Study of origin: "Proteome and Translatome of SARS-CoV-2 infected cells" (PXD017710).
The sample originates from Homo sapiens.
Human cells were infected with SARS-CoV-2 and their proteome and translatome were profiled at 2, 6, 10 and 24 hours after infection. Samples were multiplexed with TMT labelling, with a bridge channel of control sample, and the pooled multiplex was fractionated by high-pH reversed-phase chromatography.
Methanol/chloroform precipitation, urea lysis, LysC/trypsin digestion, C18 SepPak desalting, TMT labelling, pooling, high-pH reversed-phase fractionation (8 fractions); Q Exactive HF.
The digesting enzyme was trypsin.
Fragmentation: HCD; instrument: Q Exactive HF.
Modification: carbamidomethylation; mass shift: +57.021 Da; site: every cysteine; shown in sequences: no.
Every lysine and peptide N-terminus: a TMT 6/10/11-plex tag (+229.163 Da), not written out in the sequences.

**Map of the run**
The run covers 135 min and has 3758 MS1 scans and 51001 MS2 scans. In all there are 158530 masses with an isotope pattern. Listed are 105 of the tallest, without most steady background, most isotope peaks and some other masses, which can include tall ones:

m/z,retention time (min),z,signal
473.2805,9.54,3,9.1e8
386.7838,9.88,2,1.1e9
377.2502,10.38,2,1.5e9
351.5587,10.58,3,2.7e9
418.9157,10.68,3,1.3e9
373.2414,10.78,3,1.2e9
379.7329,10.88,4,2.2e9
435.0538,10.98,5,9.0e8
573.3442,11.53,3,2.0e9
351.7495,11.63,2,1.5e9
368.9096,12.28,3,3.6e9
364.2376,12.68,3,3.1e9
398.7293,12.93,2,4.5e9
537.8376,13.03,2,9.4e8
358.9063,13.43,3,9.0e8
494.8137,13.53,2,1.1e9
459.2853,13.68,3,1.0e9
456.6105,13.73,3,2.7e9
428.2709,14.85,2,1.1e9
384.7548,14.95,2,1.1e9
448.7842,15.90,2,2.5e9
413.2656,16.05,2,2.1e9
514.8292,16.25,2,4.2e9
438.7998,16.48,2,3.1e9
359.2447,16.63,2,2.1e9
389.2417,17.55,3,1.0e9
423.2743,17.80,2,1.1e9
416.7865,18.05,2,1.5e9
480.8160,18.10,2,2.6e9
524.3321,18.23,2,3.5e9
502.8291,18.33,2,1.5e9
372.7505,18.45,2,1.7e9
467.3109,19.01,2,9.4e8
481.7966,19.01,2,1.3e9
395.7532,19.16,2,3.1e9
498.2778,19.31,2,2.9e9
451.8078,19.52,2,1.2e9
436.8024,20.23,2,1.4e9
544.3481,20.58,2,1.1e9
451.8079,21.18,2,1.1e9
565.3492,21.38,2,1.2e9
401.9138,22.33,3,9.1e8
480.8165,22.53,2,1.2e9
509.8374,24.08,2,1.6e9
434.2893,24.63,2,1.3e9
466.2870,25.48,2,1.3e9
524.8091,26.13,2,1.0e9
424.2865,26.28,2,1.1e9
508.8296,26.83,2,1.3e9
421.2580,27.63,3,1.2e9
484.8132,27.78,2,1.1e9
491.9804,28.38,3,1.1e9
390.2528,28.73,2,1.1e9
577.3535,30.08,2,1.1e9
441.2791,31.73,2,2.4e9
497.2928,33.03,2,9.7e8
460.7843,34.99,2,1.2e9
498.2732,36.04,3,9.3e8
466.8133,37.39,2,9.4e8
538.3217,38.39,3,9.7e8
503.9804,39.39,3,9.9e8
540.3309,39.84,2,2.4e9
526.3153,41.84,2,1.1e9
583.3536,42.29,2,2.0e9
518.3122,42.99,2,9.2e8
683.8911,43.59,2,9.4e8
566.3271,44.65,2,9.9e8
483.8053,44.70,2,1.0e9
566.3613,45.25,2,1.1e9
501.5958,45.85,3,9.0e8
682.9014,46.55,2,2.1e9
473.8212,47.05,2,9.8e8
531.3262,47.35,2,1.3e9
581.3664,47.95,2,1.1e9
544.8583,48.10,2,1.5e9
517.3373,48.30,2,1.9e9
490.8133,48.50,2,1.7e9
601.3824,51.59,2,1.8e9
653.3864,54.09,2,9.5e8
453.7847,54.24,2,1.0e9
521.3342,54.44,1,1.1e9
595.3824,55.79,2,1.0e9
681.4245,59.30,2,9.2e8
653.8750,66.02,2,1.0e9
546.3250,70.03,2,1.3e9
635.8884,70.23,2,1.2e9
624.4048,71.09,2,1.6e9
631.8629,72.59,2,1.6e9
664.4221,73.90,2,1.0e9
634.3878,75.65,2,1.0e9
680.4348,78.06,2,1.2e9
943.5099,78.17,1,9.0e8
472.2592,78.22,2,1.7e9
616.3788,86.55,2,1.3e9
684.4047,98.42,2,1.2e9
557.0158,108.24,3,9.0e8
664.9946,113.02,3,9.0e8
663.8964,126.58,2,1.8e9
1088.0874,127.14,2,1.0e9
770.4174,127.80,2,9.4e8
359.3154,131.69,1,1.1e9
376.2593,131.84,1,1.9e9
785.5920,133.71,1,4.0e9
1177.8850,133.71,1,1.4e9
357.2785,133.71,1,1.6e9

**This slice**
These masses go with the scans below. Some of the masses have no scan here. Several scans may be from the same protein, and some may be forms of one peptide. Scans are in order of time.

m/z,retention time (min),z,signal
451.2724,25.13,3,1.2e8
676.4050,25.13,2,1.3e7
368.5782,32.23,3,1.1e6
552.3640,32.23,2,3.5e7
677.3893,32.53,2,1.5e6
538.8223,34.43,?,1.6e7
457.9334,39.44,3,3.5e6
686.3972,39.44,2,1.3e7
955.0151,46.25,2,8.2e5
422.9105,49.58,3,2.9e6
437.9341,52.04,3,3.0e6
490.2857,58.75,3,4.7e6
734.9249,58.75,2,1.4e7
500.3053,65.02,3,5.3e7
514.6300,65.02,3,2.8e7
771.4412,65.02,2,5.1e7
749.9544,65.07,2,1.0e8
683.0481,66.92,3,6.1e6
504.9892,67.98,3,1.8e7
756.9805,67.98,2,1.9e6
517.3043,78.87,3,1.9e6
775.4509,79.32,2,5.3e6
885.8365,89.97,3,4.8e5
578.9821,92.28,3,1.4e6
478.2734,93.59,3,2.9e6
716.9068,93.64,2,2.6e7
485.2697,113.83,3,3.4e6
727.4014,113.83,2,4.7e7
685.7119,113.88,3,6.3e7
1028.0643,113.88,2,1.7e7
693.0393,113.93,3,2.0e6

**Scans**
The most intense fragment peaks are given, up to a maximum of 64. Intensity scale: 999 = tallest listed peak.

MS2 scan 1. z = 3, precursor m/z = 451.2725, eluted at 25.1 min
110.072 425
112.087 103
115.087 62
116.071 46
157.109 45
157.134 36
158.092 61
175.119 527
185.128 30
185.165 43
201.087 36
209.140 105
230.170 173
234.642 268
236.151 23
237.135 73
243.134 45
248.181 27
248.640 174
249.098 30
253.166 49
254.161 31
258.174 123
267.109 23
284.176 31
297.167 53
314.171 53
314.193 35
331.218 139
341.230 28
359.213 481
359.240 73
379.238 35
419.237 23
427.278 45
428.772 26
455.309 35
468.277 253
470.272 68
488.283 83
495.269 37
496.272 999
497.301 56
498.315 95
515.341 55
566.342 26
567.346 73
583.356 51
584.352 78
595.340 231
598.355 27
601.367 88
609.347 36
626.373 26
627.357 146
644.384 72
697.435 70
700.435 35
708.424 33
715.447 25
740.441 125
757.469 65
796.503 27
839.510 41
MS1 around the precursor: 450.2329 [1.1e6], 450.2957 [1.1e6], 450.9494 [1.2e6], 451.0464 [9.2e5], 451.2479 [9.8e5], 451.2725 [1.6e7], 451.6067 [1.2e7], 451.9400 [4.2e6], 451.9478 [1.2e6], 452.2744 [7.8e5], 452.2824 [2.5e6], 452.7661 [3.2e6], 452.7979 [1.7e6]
Explained peaks:
y1 +R 175.119
y2 +R 331.218
y4 +AL 515.341
y4^2 258.174
y5 +E 644.384
y6 +I 757.469
y6^2 379.238
y7^2 +V 428.772
y8^2 +H 497.301
b1 +E 359.213
b2 +H 496.272
b2^2 248.640
b3 +V 595.340
b4 +I 708.424
b5^2 +E 419.237
y1-H2O 157.109
y1-NH3 158.092
y2-NH3 314.193
y3-NH3 427.278
y4-NH3 498.315
y5-H2O 626.373
y5-NH3 627.357
y6-NH3 740.441
y7-NH3 839.510
a2 468.277
a3 567.346
int AL-CO 157.134
int AL 185.128
int EA 201.087
int HV-CO 209.140
int HV 237.135
int IE 243.134
int IEA 314.171
int ALR 341.230
int EALR 470.272
imm(H) 110.072
imm(R-NH3) 112.087
whole tag 230.170
Proposed sequence: EHVIEALRR (99%)

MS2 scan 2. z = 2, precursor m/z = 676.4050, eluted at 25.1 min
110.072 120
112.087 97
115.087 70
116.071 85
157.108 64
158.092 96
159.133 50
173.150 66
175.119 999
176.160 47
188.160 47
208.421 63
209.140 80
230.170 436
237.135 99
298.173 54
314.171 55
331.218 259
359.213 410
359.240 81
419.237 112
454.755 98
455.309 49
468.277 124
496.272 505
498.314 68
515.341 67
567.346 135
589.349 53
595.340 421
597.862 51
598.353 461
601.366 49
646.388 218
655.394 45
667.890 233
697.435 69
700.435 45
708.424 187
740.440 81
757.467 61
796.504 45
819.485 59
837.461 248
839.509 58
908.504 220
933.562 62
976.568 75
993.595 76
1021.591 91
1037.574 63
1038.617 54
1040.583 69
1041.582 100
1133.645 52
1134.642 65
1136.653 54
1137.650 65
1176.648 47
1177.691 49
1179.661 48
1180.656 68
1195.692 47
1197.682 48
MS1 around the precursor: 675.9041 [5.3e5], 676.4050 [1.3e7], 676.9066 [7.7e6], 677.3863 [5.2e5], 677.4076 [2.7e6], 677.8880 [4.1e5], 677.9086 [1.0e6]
Same neutral mass as scan 1, at another charge and at about the same time. Shared peaks include scan 1's b2, b3, b4, b5^2, y1, y2, y4 and y6.
Explained peaks:
y1 +R 175.119
y2 +R 331.218
y4 +AL 515.341
y6 +IE 757.467
y8 +HV 993.595
b1 +E 359.213
b2 +H 496.272
b3 +V 595.340
b4 +I 708.424
b5 +E 837.461
b5^2 419.237
b6 +A 908.504
b6^2 454.755
b7 +L 1021.591
b8 +R 1177.691
b8^2 589.349
y1-H2O 157.108
y1-NH3 158.092
y4-NH3 498.314
y6-NH3 740.440
y7-NH3 839.509
y8-NH3 976.568
a2 468.277
a3 567.346
parent-NH3^2 667.890
int HV-CO 209.140
int HV 237.135
int IEA 314.171
imm(H) 110.072
imm(R-NH3) 112.087
whole tag 230.170
Proposed sequence: EHVIEALRR (99%)

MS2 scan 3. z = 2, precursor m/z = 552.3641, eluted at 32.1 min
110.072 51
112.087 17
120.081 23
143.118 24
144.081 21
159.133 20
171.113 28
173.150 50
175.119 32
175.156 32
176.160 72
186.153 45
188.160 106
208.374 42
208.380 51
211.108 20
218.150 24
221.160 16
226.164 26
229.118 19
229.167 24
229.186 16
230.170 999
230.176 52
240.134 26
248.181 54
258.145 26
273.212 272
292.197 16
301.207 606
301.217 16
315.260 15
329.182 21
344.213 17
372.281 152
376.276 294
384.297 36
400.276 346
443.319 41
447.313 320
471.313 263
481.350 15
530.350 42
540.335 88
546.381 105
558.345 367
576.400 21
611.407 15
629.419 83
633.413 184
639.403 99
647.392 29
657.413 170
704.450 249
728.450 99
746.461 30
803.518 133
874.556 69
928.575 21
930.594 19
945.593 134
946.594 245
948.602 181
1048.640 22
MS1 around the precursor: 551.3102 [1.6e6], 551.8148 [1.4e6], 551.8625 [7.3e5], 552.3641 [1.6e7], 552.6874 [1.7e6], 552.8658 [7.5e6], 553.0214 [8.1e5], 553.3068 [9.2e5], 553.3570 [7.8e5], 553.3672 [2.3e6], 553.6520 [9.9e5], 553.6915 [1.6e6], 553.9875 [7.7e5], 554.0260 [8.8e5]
Explained peaks:
y1 +K 376.276
y2 +A 447.313
y3 +V 546.381
y4 +S 633.413
y5 +A 704.450
y6 +V 803.518
b1 +A 301.207
b2 +V 400.276
b3 +A 471.313
b4 +S 558.345
b5 +V 657.413
b6 +A 728.450
y5-NH3^2 344.213
b4-H2O 540.335
b5-H2O 639.403
a1 273.212
a2 372.281
a3 443.319
a4 530.350
a5 629.419
int VA-CO 143.118
int VA 171.113
int VAS-H2O 240.134
int VAS 258.145
int ASVA 329.182
whole tag 230.170
Proposed sequence: AVASVAK (99%)

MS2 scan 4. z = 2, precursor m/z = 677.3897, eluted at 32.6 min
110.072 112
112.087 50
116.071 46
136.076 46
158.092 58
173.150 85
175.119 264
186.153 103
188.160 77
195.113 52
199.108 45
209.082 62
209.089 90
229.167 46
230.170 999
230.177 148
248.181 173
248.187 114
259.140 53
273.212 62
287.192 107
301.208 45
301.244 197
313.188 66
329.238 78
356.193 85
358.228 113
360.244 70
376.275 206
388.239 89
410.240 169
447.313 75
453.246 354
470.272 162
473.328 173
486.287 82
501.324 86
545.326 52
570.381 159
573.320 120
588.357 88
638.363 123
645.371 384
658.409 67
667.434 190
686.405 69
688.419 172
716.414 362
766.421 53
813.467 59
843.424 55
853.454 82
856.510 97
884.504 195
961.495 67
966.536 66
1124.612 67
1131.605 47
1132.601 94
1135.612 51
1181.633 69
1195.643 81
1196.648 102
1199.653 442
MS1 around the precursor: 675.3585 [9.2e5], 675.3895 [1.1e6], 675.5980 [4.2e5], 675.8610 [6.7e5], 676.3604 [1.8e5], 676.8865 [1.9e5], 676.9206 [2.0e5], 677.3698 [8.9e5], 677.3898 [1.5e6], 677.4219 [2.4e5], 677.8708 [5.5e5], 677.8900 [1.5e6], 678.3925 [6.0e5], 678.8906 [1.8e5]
Explained peaks:
y1 +R 175.119
y4 +PPT 470.272
y6 +PA 638.363
y8 +GA 766.421
y9 +S 853.454
y10 +L 966.536
b1 +G 287.192
b2 +T 388.239
b3 +L 501.324
b4 +S 588.357
b5 +G 645.371
b6 +A 716.414
b7 +P 813.467
b8 +A 884.504
y1-NH3 158.092
y2-NH3 259.140
y3-NH3 356.193
y4-NH3 453.246
a2 360.244
a3 473.328
a6 688.419
a8 856.510
imm(R-NH3) 112.087
whole tag 230.170
Proposed sequence: GTLSGAPAPPTR (99%)

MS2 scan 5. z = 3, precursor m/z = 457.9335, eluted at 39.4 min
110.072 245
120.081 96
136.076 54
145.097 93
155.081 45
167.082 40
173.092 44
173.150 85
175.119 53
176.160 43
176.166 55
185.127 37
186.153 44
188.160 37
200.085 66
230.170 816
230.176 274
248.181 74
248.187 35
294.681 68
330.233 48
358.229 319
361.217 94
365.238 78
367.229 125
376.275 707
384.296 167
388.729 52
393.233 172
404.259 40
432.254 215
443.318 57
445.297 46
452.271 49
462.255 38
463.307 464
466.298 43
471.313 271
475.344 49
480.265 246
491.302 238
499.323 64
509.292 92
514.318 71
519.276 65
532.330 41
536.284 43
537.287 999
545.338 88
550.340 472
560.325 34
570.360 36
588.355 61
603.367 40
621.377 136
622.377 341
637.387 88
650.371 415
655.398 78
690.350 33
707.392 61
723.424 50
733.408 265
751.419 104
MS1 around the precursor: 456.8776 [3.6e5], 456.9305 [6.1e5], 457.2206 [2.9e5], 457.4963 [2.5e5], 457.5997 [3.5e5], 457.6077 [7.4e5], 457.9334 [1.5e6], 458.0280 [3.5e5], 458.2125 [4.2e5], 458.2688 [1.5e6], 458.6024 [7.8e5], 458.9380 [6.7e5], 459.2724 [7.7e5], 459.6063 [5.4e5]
Explained peaks:
y1 +K 376.275
y2 +S 463.307
y3 +S 550.340
y4 +A 621.377
b1 +Y 393.233
b2 +S 480.265
b3 +G 537.287
b4 +L 650.371
b5 +T 751.419
y2-H2O 445.297
y3-H2O 532.330
y4-H2O 603.367
b2-H2O 462.255
b3-H2O 519.276
b5-H2O 733.408
a1 365.238
a2 452.271
a3 509.292
a4 622.377
a5 723.424
int TA-CO 145.097
int TA-H2O 155.081
int TA 173.092
imm(Y) 136.076
whole tag 230.170
Proposed sequence: YSGLTASSK (99%)

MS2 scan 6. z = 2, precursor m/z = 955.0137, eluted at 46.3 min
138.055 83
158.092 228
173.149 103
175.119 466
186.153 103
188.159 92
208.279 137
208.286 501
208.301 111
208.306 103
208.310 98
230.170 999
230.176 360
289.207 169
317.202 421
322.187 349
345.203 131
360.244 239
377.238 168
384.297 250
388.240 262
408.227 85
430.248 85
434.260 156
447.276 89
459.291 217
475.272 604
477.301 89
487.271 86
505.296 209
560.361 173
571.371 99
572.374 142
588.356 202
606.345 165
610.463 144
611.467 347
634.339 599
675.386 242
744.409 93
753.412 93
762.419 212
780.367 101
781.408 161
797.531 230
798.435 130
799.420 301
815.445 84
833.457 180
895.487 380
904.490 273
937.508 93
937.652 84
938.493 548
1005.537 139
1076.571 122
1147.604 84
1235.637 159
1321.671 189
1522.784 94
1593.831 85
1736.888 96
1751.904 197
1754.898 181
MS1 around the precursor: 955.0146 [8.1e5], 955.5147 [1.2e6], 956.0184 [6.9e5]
Explained peaks:
y1 +R 175.119
y10 1076.571
y11 +A 1147.604
y13 +SS 1321.671
b1 +S 317.202
b2 +A 388.240
b3 +S 475.272
b4 +L 588.356
b5 +S 675.386
b6 +S 762.419
b7 +A 833.457
b8 +A 904.490
b9 +T 1005.537
y1-NH3 158.092
b6-H2O 744.409
b7-H2O 815.445
a1 289.207
a2 360.244
a3 447.276
a4 560.361
whole tag 230.170
Proposed sequence: SASLSSAATTGLTTQQR (99%)

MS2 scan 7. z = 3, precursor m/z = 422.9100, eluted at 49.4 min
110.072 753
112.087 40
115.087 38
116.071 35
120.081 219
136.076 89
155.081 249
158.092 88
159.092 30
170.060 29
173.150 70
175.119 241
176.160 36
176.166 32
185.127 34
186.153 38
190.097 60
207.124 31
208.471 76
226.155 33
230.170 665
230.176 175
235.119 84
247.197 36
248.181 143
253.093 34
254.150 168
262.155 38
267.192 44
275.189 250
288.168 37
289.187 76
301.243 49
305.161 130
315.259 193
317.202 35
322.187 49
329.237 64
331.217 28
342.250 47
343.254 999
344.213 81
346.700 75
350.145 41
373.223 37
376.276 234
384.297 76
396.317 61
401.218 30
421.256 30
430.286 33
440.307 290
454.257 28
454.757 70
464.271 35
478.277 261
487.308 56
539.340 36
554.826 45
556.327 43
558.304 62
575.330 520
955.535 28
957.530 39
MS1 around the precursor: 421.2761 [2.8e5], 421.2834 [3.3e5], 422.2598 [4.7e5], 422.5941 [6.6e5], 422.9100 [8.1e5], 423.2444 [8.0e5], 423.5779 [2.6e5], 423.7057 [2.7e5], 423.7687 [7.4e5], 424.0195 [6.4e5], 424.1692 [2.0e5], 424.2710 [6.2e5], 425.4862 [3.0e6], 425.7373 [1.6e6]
Explained peaks:
y1 +R 175.119
y2 +F 322.187
y3 +V 421.256
y4 +G 478.277
y5 +P 575.330
y5^2 288.168
b1 +L 343.254
b2 +P 440.307
b3^2 +H 289.187
b4^2 +D 346.700
y1-NH3 158.092
y2-NH3 305.161
y5-NH3 558.304
b7-H2O^2 464.271
a1 315.259
int PG 155.081
int PH-CO 207.124
int PH 235.119
int HD 253.093
int PGV 254.150
int PHD 350.145
int PGVF 401.218
imm(H) 110.072
imm(R-NH3) 112.087
imm(F) 120.081
whole tag 230.170
Proposed sequence: LPHDPGVFR (99%)

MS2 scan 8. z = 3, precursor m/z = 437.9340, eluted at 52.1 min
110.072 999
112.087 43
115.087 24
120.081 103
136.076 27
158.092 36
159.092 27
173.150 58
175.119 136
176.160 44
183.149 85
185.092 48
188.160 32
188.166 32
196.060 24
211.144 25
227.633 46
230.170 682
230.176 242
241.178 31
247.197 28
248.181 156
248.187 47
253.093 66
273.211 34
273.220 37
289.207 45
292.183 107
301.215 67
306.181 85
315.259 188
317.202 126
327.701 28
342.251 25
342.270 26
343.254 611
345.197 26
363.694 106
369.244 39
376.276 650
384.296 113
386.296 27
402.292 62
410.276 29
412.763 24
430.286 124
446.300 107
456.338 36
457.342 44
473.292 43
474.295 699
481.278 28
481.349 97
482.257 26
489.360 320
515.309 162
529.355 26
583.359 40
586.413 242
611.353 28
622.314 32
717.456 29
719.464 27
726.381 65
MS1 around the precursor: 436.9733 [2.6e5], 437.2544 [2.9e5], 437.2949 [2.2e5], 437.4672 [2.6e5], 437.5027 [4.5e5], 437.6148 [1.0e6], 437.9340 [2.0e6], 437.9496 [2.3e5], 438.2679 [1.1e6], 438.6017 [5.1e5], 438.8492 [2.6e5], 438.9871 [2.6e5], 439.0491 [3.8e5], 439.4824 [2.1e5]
Explained peaks:
y1 +K 376.276
y2 +L 489.360
y3 +P 586.413
b1 +L 343.254
b2 +M 474.295
b3 +H 611.353
b3^2 306.181
b4 +D 726.381
b4^2 363.694
a1 315.259
a2 446.300
a3 583.359
int PL-CO 183.149
int PL 211.144
int HD 253.093
imm(H) 110.072
whole tag 230.170
Proposed sequence: LMHDPLK (99%)

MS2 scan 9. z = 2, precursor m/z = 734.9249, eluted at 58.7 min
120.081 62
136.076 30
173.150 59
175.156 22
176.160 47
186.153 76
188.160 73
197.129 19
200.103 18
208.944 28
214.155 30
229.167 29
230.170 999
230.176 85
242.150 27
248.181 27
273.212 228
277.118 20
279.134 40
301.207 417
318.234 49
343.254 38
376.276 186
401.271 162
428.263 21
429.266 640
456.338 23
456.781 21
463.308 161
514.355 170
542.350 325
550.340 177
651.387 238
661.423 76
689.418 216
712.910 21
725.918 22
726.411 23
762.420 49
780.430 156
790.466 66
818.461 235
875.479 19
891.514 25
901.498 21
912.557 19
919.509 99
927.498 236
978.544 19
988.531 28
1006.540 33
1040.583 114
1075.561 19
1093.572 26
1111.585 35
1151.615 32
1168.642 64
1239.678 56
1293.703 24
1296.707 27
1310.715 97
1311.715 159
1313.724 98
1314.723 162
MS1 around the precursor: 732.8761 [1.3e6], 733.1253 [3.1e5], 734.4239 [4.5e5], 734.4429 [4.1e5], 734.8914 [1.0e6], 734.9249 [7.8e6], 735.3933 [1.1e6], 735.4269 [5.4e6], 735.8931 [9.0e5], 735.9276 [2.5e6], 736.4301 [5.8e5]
Explained peaks:
y1 +K 376.276
y2 +S 463.308
y3 +S 550.340
y4 +T 651.387
y5 +E 780.430
y6 +F 927.498
y7 +L 1040.583
y8 +Q 1168.642
b1 +A 301.207
b2 +Q 429.266
b3 +L 542.350
b4 +F 689.418
b5 +E 818.461
b6 +T 919.509
b7 +S 1006.540
b8 +S 1093.572
y5-H2O 762.420
y8-NH3 1151.615
b6-H2O 901.498
b7-H2O 988.531
b8-H2O 1075.561
a1 273.212
a2 401.271
a3 514.355
a4 661.423
a5 790.466
a6 891.514
a7 978.544
parent-H2O^2 725.918
parent-NH3^2 726.411
int QL-CO 214.155
int QL 242.150
int FE 277.118
imm(F) 120.081
whole tag 230.170
Proposed sequence: AQLFETSSK (99%)

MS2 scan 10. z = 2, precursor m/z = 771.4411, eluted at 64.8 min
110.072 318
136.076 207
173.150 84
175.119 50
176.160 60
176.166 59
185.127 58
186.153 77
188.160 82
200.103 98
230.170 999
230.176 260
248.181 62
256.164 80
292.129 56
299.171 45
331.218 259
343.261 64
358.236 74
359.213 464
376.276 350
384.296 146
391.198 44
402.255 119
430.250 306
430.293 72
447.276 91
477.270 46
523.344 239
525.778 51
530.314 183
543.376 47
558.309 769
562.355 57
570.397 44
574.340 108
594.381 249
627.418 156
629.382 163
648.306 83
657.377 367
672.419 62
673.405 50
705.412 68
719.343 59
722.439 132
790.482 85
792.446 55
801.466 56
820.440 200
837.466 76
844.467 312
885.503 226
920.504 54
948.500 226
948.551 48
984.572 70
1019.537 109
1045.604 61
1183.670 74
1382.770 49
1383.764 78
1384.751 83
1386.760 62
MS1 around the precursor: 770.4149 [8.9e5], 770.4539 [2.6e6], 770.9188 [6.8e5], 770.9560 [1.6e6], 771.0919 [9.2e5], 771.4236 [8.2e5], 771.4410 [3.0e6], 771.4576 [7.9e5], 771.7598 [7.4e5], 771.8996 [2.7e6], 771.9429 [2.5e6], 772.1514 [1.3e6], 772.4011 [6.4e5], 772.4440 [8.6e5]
Explained peaks:
y1 +K 376.276
y2 +F 523.344
y3 +A 594.381
y4 +Q 722.439
y5 +Y 885.503
y6 +V 984.572
y8 +AQ 1183.670
b1 +E 359.213
b2 +A 430.250
b3 +Q 558.309
b4 +V 657.377
b5 +Y 820.440
b6 +Q 948.500
b7 +A 1019.537
y4-NH3 705.412
a1 331.218
a2 402.255
a3 530.314
a4 629.382
a5 792.446
a6 920.504
int AQ 200.103
int YQ 292.129
int AQV 299.171
int QVY 391.198
imm(Y) 136.076
whole tag 230.170
Proposed sequence: EAQVYQAFK (99%)

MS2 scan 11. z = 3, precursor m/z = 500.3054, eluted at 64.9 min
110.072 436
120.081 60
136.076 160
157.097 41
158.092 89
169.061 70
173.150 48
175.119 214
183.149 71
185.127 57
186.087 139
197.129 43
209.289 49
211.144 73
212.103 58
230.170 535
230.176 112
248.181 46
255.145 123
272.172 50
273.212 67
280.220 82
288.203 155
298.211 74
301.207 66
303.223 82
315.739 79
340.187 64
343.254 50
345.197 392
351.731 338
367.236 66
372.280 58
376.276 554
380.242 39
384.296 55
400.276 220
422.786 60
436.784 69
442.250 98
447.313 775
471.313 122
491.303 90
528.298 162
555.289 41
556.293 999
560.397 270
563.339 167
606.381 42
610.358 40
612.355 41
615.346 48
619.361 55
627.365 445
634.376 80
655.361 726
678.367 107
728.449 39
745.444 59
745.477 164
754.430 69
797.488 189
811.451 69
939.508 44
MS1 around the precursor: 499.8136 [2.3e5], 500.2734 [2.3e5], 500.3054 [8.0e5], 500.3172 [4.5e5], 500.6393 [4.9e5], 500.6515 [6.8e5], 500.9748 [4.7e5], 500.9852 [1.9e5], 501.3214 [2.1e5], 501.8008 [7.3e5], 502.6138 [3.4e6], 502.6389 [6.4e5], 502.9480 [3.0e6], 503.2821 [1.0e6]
Explained peaks:
y1 +K 376.276
y2 +A 447.313
y3 +L 560.397
y5 +GQ 745.477
b1 +D 345.197
b2 +P 442.250
b3 +N 556.293
b4 +V 655.361
b5 +V 754.430
b6 +G 811.451
b7 +Q 939.508
y5-NH3 728.449
a3 528.298
a4 627.365
int VG 157.097
int GQ-CO 158.092
int LA 185.127
int GQ 186.087
int PN 212.103
whole tag 230.170
Proposed sequence: DPNVVGQLAK (99%)

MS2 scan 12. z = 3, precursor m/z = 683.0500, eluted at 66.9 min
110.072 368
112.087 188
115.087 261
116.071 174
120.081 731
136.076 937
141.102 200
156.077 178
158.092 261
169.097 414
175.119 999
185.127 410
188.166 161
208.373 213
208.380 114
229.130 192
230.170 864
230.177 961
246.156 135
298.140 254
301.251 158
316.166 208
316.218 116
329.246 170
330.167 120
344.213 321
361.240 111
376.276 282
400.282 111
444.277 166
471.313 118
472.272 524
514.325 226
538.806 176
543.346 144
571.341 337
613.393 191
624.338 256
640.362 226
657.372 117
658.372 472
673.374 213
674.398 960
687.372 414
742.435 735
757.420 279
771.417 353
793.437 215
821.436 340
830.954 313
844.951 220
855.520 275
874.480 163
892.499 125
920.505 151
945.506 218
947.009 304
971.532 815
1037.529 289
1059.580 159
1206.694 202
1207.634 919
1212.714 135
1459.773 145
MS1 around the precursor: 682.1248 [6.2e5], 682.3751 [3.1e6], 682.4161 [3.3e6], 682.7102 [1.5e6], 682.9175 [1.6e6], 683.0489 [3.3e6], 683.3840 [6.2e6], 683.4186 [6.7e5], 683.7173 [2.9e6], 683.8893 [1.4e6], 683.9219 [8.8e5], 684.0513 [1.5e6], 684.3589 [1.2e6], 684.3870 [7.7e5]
Explained peaks:
y1 +R 175.119
y2 +A 246.156
y6 674.398
y8 +AE 874.480
y9 +P 971.532
b1 +N 344.213
b2 +Q 472.272
b3 +V 571.341
b4 +S 658.372
b5 +Y 821.436
b6 +V 920.505
b7^2 +R 538.806
b10^2 +PAE 687.372
b12^2 +PA 771.417
b13^2 +F 844.951
y1-NH3 158.092
y2-NH3 229.130
y6-NH3 657.372
y13-NH3 1459.773
b4-H2O 640.362
b7-NH3 1059.580
a1 316.218
a2 444.277
a3 543.346
a5 793.437
int PA-CO 141.102
int PA 169.097
int LA 185.127
int PAE 298.140
int PAF 316.166
imm(R-NH3) 112.087
imm(F) 120.081
imm(Y) 136.076
whole tag 230.170
Proposed sequence: NQVSYVRPAEPAFLAR (99%)

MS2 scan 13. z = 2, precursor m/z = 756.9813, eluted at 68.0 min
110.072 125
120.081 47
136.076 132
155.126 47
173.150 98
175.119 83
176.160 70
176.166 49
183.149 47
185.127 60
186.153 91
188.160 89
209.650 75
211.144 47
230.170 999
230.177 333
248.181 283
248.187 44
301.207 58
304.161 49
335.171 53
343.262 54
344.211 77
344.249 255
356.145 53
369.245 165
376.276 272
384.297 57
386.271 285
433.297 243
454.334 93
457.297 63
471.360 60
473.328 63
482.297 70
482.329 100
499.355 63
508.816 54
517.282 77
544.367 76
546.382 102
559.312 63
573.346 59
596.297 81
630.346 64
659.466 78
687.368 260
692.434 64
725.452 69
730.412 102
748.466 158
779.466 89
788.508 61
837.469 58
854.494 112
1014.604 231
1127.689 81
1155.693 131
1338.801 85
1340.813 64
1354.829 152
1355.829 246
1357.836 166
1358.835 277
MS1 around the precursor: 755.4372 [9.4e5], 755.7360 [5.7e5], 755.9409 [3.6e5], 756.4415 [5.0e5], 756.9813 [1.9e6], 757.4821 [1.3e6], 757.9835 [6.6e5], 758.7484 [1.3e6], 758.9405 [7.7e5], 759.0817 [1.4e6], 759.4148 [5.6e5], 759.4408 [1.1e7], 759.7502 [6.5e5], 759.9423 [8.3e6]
Explained peaks:
y1 +K 376.276
y2 +G 433.297
y3 +L 546.382
y4 +I 659.466
y5 +E 788.508
y7 +PE 1014.604
y8 +I 1127.689
b1 +R 386.271
b2 +I 499.355
b4 +PE 725.452
b5 +E 854.494
b2-NH3 482.329
b5-NH3 837.469
a2 471.360
parent-NH3^2 748.466
int PEE 356.145
whole tag 230.170
Proposed sequence: RIPEEILGK (99%)

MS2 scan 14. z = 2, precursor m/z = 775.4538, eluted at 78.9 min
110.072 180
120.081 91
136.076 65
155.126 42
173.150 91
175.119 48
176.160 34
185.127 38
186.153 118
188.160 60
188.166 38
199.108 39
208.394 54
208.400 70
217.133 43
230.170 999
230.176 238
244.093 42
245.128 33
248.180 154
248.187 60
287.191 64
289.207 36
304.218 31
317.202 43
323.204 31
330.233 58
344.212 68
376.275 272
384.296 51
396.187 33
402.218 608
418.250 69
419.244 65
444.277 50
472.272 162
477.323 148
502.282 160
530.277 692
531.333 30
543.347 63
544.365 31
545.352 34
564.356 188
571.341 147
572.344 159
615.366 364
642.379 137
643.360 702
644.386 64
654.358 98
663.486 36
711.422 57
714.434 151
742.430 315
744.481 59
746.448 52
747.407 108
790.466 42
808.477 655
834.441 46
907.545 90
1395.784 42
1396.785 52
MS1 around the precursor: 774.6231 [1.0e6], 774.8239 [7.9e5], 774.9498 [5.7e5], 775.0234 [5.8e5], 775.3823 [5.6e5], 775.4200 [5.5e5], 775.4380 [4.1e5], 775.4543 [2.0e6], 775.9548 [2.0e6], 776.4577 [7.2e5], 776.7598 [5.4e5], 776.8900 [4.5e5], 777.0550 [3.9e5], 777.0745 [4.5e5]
Explained peaks:
y1 +K 376.275
y2 +T 477.323
y3 +S 564.356
y4 +F 711.422
y5 +P 808.477
y6 +V 907.545
b1 +G 287.191
b2 +D 402.218
b3 +Q 530.277
b4 +L 643.360
b5 +V 742.430
y5-H2O 790.466
a3 502.282
a4 615.366
a5 714.434
int PF-CO 217.133
int DQ 244.093
int PF 245.128
imm(F) 120.081
whole tag 230.170
Proposed sequence: GDQLVPFSTK (99%)

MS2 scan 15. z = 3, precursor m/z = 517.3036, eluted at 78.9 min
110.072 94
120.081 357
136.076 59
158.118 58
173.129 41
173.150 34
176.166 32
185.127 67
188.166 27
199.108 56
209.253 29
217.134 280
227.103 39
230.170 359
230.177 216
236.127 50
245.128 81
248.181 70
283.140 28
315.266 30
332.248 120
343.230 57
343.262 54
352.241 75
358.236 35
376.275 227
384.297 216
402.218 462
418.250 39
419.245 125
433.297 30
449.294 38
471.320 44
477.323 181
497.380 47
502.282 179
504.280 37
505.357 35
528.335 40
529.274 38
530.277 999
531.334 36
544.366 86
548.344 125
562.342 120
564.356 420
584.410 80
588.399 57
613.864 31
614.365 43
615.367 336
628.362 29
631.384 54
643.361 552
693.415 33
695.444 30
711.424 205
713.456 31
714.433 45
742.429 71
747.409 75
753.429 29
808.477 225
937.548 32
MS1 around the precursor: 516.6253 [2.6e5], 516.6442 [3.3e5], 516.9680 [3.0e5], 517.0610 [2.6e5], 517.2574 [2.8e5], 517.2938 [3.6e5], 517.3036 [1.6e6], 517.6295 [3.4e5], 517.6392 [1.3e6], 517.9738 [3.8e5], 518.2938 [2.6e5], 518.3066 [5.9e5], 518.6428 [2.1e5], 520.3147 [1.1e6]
The same neutral mass as scan 14, in a different charge state and at about the same time. Shared peaks include scan 14's b3, b4, b5, y1, y2, y3, y4 and y5.
Explained peaks:
y1 +K 376.275
y2 +T 477.323
y3 +S 564.356
y4 +F 711.424
y5 +P 808.477
b2 +GD 402.218
b3 +Q 530.277
b4 +L 643.361
b5 +V 742.429
y4-H2O 693.415
a3 502.282
a4 615.367
a5 714.433
int PF-CO 217.134
int PF 245.128
imm(F) 120.081
whole tag 230.170
Proposed sequence: GDQLVPFSTK (99%)

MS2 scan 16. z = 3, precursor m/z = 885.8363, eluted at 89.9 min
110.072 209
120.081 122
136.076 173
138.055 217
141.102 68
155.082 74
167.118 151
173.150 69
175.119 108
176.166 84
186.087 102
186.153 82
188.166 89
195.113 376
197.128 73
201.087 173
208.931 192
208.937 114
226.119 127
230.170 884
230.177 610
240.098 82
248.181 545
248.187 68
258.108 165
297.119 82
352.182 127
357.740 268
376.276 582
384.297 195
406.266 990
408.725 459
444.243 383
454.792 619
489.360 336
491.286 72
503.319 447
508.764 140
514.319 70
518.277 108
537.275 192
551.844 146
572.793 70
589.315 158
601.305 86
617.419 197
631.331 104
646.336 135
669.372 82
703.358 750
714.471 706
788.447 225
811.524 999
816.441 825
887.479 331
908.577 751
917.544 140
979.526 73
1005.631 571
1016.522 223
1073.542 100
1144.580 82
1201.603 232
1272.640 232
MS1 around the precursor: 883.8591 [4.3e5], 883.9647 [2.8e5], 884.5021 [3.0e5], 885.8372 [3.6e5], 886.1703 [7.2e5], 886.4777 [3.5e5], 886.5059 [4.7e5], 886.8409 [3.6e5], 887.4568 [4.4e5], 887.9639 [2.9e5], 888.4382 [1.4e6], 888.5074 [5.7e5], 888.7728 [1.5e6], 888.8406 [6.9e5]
Explained peaks:
y1 +K 376.276
y2 +I 489.360
y3 +Q 617.419
y4 +P 714.471
y4^2 357.740
y5 +P 811.524
y5^2 406.266
y6 +P 908.577
y6^2 454.792
y7 +P 1005.631
y7^2 503.319
y8^2 +P 551.844
b4 518.277
b5 +A 589.315
b6 +G 646.336
b7 +G 703.358
b8 +L 816.441
b9 +A 887.479
b10 +E 1016.522
b11 +G 1073.542
b12 +A 1144.580
b13 +G 1201.603
b14 +A 1272.640
a8 788.447
int PP-CO 167.118
int AGG 186.087
int PP 195.113
int AE 201.087
int PQ 226.119
int AEG-H2O 240.098
int AEG 258.108
whole tag 230.170
Proposed sequence: SGGSAGGLAEGAGALAPPPPPPQIK (99%)

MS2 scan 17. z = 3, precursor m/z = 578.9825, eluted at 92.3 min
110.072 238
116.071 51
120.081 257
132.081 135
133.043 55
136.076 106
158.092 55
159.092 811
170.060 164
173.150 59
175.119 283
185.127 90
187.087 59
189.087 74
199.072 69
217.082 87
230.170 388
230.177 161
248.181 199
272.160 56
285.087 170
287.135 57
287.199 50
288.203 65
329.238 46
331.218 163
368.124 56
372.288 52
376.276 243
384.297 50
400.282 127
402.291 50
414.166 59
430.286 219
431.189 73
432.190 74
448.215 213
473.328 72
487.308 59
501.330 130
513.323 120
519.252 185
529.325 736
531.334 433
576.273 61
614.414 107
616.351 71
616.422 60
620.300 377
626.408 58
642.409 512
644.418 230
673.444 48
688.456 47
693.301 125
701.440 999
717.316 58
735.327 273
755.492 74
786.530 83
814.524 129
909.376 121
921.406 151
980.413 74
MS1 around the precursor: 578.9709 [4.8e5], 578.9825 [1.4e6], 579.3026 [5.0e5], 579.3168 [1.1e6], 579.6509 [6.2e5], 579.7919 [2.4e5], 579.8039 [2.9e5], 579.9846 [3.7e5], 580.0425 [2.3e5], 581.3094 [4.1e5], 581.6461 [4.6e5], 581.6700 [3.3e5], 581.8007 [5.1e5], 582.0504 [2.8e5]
Explained peaks:
y1 +R 175.119
y4 +GSE 448.215
y5 +A 519.252
y6 +T 620.300
y7 +D 735.327
y8 +W 921.406
b1 +T 331.218
b2 +V 430.286
b3 +T 531.334
b4 +L 644.418
b5 +G 701.440
b6 +I 814.524
y1-NH3 158.092
y2-NH3 287.135
y4-NH3 431.189
y7-H2O 717.316
b3-H2O 513.323
b4-H2O 626.408
a2 402.291
a4 616.422
a5 673.444
a6 786.530
int DT-CO 189.087
int DT-H2O 199.072
int DT 217.082
int TLG 272.160
imm(W) 159.092
whole tag 230.170
Proposed sequence: TVTLGIWDTAGSER (99%)

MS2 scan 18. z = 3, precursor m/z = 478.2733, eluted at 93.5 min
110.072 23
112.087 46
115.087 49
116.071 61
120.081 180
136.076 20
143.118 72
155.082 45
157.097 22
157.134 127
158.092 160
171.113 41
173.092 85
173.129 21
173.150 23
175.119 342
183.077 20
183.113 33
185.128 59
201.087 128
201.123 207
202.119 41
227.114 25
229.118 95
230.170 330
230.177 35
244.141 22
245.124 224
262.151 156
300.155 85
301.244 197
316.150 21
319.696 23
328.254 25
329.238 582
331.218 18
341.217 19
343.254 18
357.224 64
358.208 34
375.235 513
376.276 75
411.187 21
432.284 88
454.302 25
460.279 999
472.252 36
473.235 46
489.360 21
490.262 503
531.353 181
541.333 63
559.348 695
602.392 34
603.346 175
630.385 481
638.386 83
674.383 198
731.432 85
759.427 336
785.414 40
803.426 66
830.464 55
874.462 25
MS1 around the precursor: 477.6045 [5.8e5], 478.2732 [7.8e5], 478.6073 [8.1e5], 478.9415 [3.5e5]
Explained peaks:
y1 +R 175.119
y2 +S 262.151
y3 +I 375.235
y4 +D 490.262
y5 +L 603.346
y6 +A 674.383
y7 +E 803.426
y8 +A 874.462
b1 +V 329.238
b2 +M 460.279
b3 +V 559.348
b4 +A 630.385
b5 +E 759.427
b6 +A 830.464
y1-NH3 158.092
y2-H2O 244.141
y2-NH3 245.124
y3-H2O 357.224
y3-NH3 358.208
y4-H2O 472.252
y4-NH3 473.235
y7-H2O 785.414
b3-H2O 541.333
a1 301.244
a2 432.284
a3 531.353
a4 602.392
a5 731.432
int VA-CO 143.118
int AL-CO 157.134
int VA 171.113
int AE-CO 173.092
int IS-CO 173.129
int AE-H2O 183.077
int IS-H2O 183.113
int AL 185.128
int AE 201.087
int IS 201.123
int LD 229.118
int VAE 300.155
int DIS 316.150
imm(R-NH3) 112.087
whole tag 230.170
Proposed sequence: VMVAEALDISR (99%)

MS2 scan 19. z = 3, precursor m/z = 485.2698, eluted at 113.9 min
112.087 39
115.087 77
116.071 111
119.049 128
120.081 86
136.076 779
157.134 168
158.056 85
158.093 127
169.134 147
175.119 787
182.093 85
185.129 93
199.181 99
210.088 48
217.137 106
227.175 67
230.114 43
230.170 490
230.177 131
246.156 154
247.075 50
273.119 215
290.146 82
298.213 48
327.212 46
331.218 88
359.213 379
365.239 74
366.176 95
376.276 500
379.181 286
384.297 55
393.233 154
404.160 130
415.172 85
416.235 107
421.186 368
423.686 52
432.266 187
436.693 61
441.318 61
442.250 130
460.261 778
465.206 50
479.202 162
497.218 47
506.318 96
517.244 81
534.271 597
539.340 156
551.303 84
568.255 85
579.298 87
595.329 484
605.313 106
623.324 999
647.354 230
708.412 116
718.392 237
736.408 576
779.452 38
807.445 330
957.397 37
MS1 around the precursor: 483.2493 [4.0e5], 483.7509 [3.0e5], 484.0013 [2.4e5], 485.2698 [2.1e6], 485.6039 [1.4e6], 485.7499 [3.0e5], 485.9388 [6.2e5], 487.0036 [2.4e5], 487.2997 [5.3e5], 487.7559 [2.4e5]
Explained peaks:
y1 +R 175.119
y2 +D 290.146
y3 +M 421.186
y4 +L 534.271
y5 +I 647.354
y6 +A 718.392
b1 +E 359.213
b2 +T 460.261
b3 +Y 623.324
b4 +L 736.408
b5 +A 807.445
y1-NH3 158.093
y2-NH3 273.119
y3-NH3 404.160
y4-NH3 517.244
b2-H2O 442.250
b3-H2O 605.313
a1 331.218
a2 432.266
a3 595.329
a4 708.412
a5 779.452
int LA-CO 157.134
int LA 185.129
int IL-CO 199.181
int IL 227.175
int MD 247.075
int LAI 298.213
imm(R-NH3) 112.087
imm(Y) 136.076
whole tag 230.170
Proposed sequence: ETYLAILMDR (99%)

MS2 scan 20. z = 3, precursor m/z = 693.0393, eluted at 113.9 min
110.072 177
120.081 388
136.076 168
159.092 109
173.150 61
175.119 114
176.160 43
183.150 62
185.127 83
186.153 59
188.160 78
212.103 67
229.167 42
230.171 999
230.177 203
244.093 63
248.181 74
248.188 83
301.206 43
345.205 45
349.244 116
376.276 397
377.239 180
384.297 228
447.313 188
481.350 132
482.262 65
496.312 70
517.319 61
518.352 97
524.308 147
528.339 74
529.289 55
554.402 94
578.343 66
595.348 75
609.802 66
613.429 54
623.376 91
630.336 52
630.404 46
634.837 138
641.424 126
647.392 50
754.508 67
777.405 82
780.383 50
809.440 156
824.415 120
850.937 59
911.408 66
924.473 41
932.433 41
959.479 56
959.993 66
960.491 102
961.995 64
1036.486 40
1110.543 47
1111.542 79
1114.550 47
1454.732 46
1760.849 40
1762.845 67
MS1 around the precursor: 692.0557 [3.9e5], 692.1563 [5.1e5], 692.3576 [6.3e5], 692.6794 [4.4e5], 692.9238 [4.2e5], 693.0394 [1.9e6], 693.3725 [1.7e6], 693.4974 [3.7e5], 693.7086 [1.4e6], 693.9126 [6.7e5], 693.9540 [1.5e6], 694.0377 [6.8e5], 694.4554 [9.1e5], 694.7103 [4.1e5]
Explained peaks:
y1 +K 376.276
y2 +A 447.313
y3 +A 518.352
y4 +E 647.392
y10^2 634.837
y12 +AD 1454.732
y13^2 +V 777.405
y14^2 +F 850.937
b1 +F 377.239
b2 +F 524.308
b3 +V 623.376
b5 +AD 809.440
a1 349.244
a2 496.312
imm(F) 120.081
whole tag 230.171
Proposed sequence: FFVADTANEALEAAK, carrying a sodium ion in place of a proton (+21.982 Da) at an undetermined site (90%)

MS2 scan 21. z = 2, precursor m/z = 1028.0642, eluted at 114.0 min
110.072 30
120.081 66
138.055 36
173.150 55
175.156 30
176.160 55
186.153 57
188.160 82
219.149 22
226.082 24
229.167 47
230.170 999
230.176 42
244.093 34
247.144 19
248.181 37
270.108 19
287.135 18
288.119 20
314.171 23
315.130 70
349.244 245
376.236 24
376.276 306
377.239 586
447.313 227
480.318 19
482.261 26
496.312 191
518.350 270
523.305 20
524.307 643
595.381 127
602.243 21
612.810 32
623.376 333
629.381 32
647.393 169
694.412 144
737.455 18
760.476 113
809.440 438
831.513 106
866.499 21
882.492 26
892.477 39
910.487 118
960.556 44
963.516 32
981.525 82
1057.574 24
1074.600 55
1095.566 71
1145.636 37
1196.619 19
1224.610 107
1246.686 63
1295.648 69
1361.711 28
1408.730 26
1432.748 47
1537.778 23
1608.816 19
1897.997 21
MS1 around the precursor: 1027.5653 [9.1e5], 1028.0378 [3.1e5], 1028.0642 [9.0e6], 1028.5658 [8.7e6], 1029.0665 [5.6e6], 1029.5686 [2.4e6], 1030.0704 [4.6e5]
Relative to scan 20, the neutral mass is about 21.98 Da lighter. Shared peaks include that scan's b1, b2, b3, b5, y1, y2, y3 and y4. Moved by the same mass: scan 20's y12 to 1432.748.
Explained peaks:
y1 +K 376.276
y2 +A 447.313
y3 +A 518.350
y4 +E 647.393
y5 +L 760.476
y6 +A 831.513
y7 +E 960.556
y8 +N 1074.600
y9 +A 1145.636
y10 +T 1246.686
y11 +D 1361.711
y12 +A 1432.748
b1 +F 377.239
b2 +F 524.307
b3 +V 623.376
b4 +A 694.412
b5 +D 809.440
b6 +T 910.487
b7 +A 981.525
b8 +N 1095.566
b9 +E 1224.610
b10 +A 1295.648
b11 +L 1408.730
b12 +E 1537.778
b13 +A 1608.816
y4-H2O 629.381
y8-NH3 1057.574
b6-H2O 892.477
b7-H2O 963.516
a1 349.244
a2 496.312
a3 595.381
a6 882.492
a9 1196.619
int FV-CO 219.149
int NE-H2O 226.082
int NE 244.093
int FV 247.144
int ADT-H2O 270.108
int TAN 287.135
int ADT 288.119
int EAL 314.171
int ANE 315.130
imm(F) 120.081
whole tag 230.170
Proposed sequence: FFVADTANEALEAAK (99%)

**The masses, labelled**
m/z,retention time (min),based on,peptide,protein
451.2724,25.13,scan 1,EHVIEALRR,RPL10 (or a close relative)
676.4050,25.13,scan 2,EHVIEALRR,RPL10 (or a close relative)
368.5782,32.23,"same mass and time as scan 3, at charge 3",AVASVAK,SUCLG2
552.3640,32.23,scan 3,AVASVAK,SUCLG2
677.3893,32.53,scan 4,GTLSGAPAPPTR,KIFC1
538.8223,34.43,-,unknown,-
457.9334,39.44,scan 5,YSGLTASSK,KIAA1143
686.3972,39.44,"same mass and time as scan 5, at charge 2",YSGLTASSK,KIAA1143
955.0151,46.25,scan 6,SASLSSAATTGLTTQQR,BIRC6
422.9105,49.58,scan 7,LPHDPGVFR,ERF
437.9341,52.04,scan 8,LMHDPLK,BIRC6
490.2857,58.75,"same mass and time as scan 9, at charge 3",AQLFETSSK,RAB24
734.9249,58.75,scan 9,AQLFETSSK,RAB24
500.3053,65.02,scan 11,DPNVVGQLAK,SUCLG2
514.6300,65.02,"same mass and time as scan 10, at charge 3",EAQVYQAFK,SUCLG2
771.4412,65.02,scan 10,EAQVYQAFK,SUCLG2
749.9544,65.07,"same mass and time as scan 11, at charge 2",DPNVVGQLAK,SUCLG2
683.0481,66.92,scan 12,NQVSYVRPAEPAFLAR,KIAA1143
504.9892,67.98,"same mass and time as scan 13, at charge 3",RIPEEILGK,MAP2K2
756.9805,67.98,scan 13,RIPEEILGK,MAP2K2
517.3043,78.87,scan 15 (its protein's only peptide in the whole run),GDQLVPFSTK,TMEM43 (rests on one peptide)
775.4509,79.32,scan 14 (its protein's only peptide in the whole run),GDQLVPFSTK,TMEM43 (rests on one peptide)
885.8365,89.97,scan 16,SGGSAGGLAEGAGALAPPPPPPQIK,ERF
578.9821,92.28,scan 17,TVTLGIWDTAGSER,RAB24
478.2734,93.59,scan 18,VMVAEALDISR,SUCLG2
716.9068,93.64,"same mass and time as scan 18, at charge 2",VMVAEALDISR,SUCLG2
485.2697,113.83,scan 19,ETYLAILMDR,SUCLG2
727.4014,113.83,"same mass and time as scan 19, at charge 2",ETYLAILMDR,SUCLG2
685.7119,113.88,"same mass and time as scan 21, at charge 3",FFVADTANEALEAAK,SUCLG2
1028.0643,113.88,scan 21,FFVADTANEALEAAK,SUCLG2
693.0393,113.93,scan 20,FFVADTANEALEAAK + a sodium ion in place of a proton (+21.982 Da) (site open),SUCLG2

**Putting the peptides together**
- Scans 3, 10, 11, 18, 19, 20 and 21: 6 peptides of Succinate--CoA ligase [GDP-forming] subunit beta, mitochondrial (SUCLG2, Q96I99). These scans cover residues 59-73, 109-118, 140-160, 339-347 and 425-431 of its 432 residues.
- Scans 5 and 12: 2 peptides of Uncharacterized protein KIAA1143 (KIAA1143, Q96AT1). These scans cover residues 5-20 and 109-117 of its 154 residues.
- Scans 6 and 8: 2 peptides of Dual E2 ubiquitin-conjugating enzyme/E3 ubiquitin-protein ligase BIRC6 (BIRC6, Q9NR09). These scans cover residues 1893-1899 and 3740-3756 of its 4857 residues.
- Scans 7 and 16: 2 peptides of ETS domain-containing transcription factor ERF (ERF, P50548). These scans cover residues 225-233 and 402-426 of its 548 residues.
- Scans 9 and 17: 2 peptides of Ras-related protein Rab-24 (RAB24, Q969Q5). These scans cover residues 56-69 and 148-156 of its 203 residues.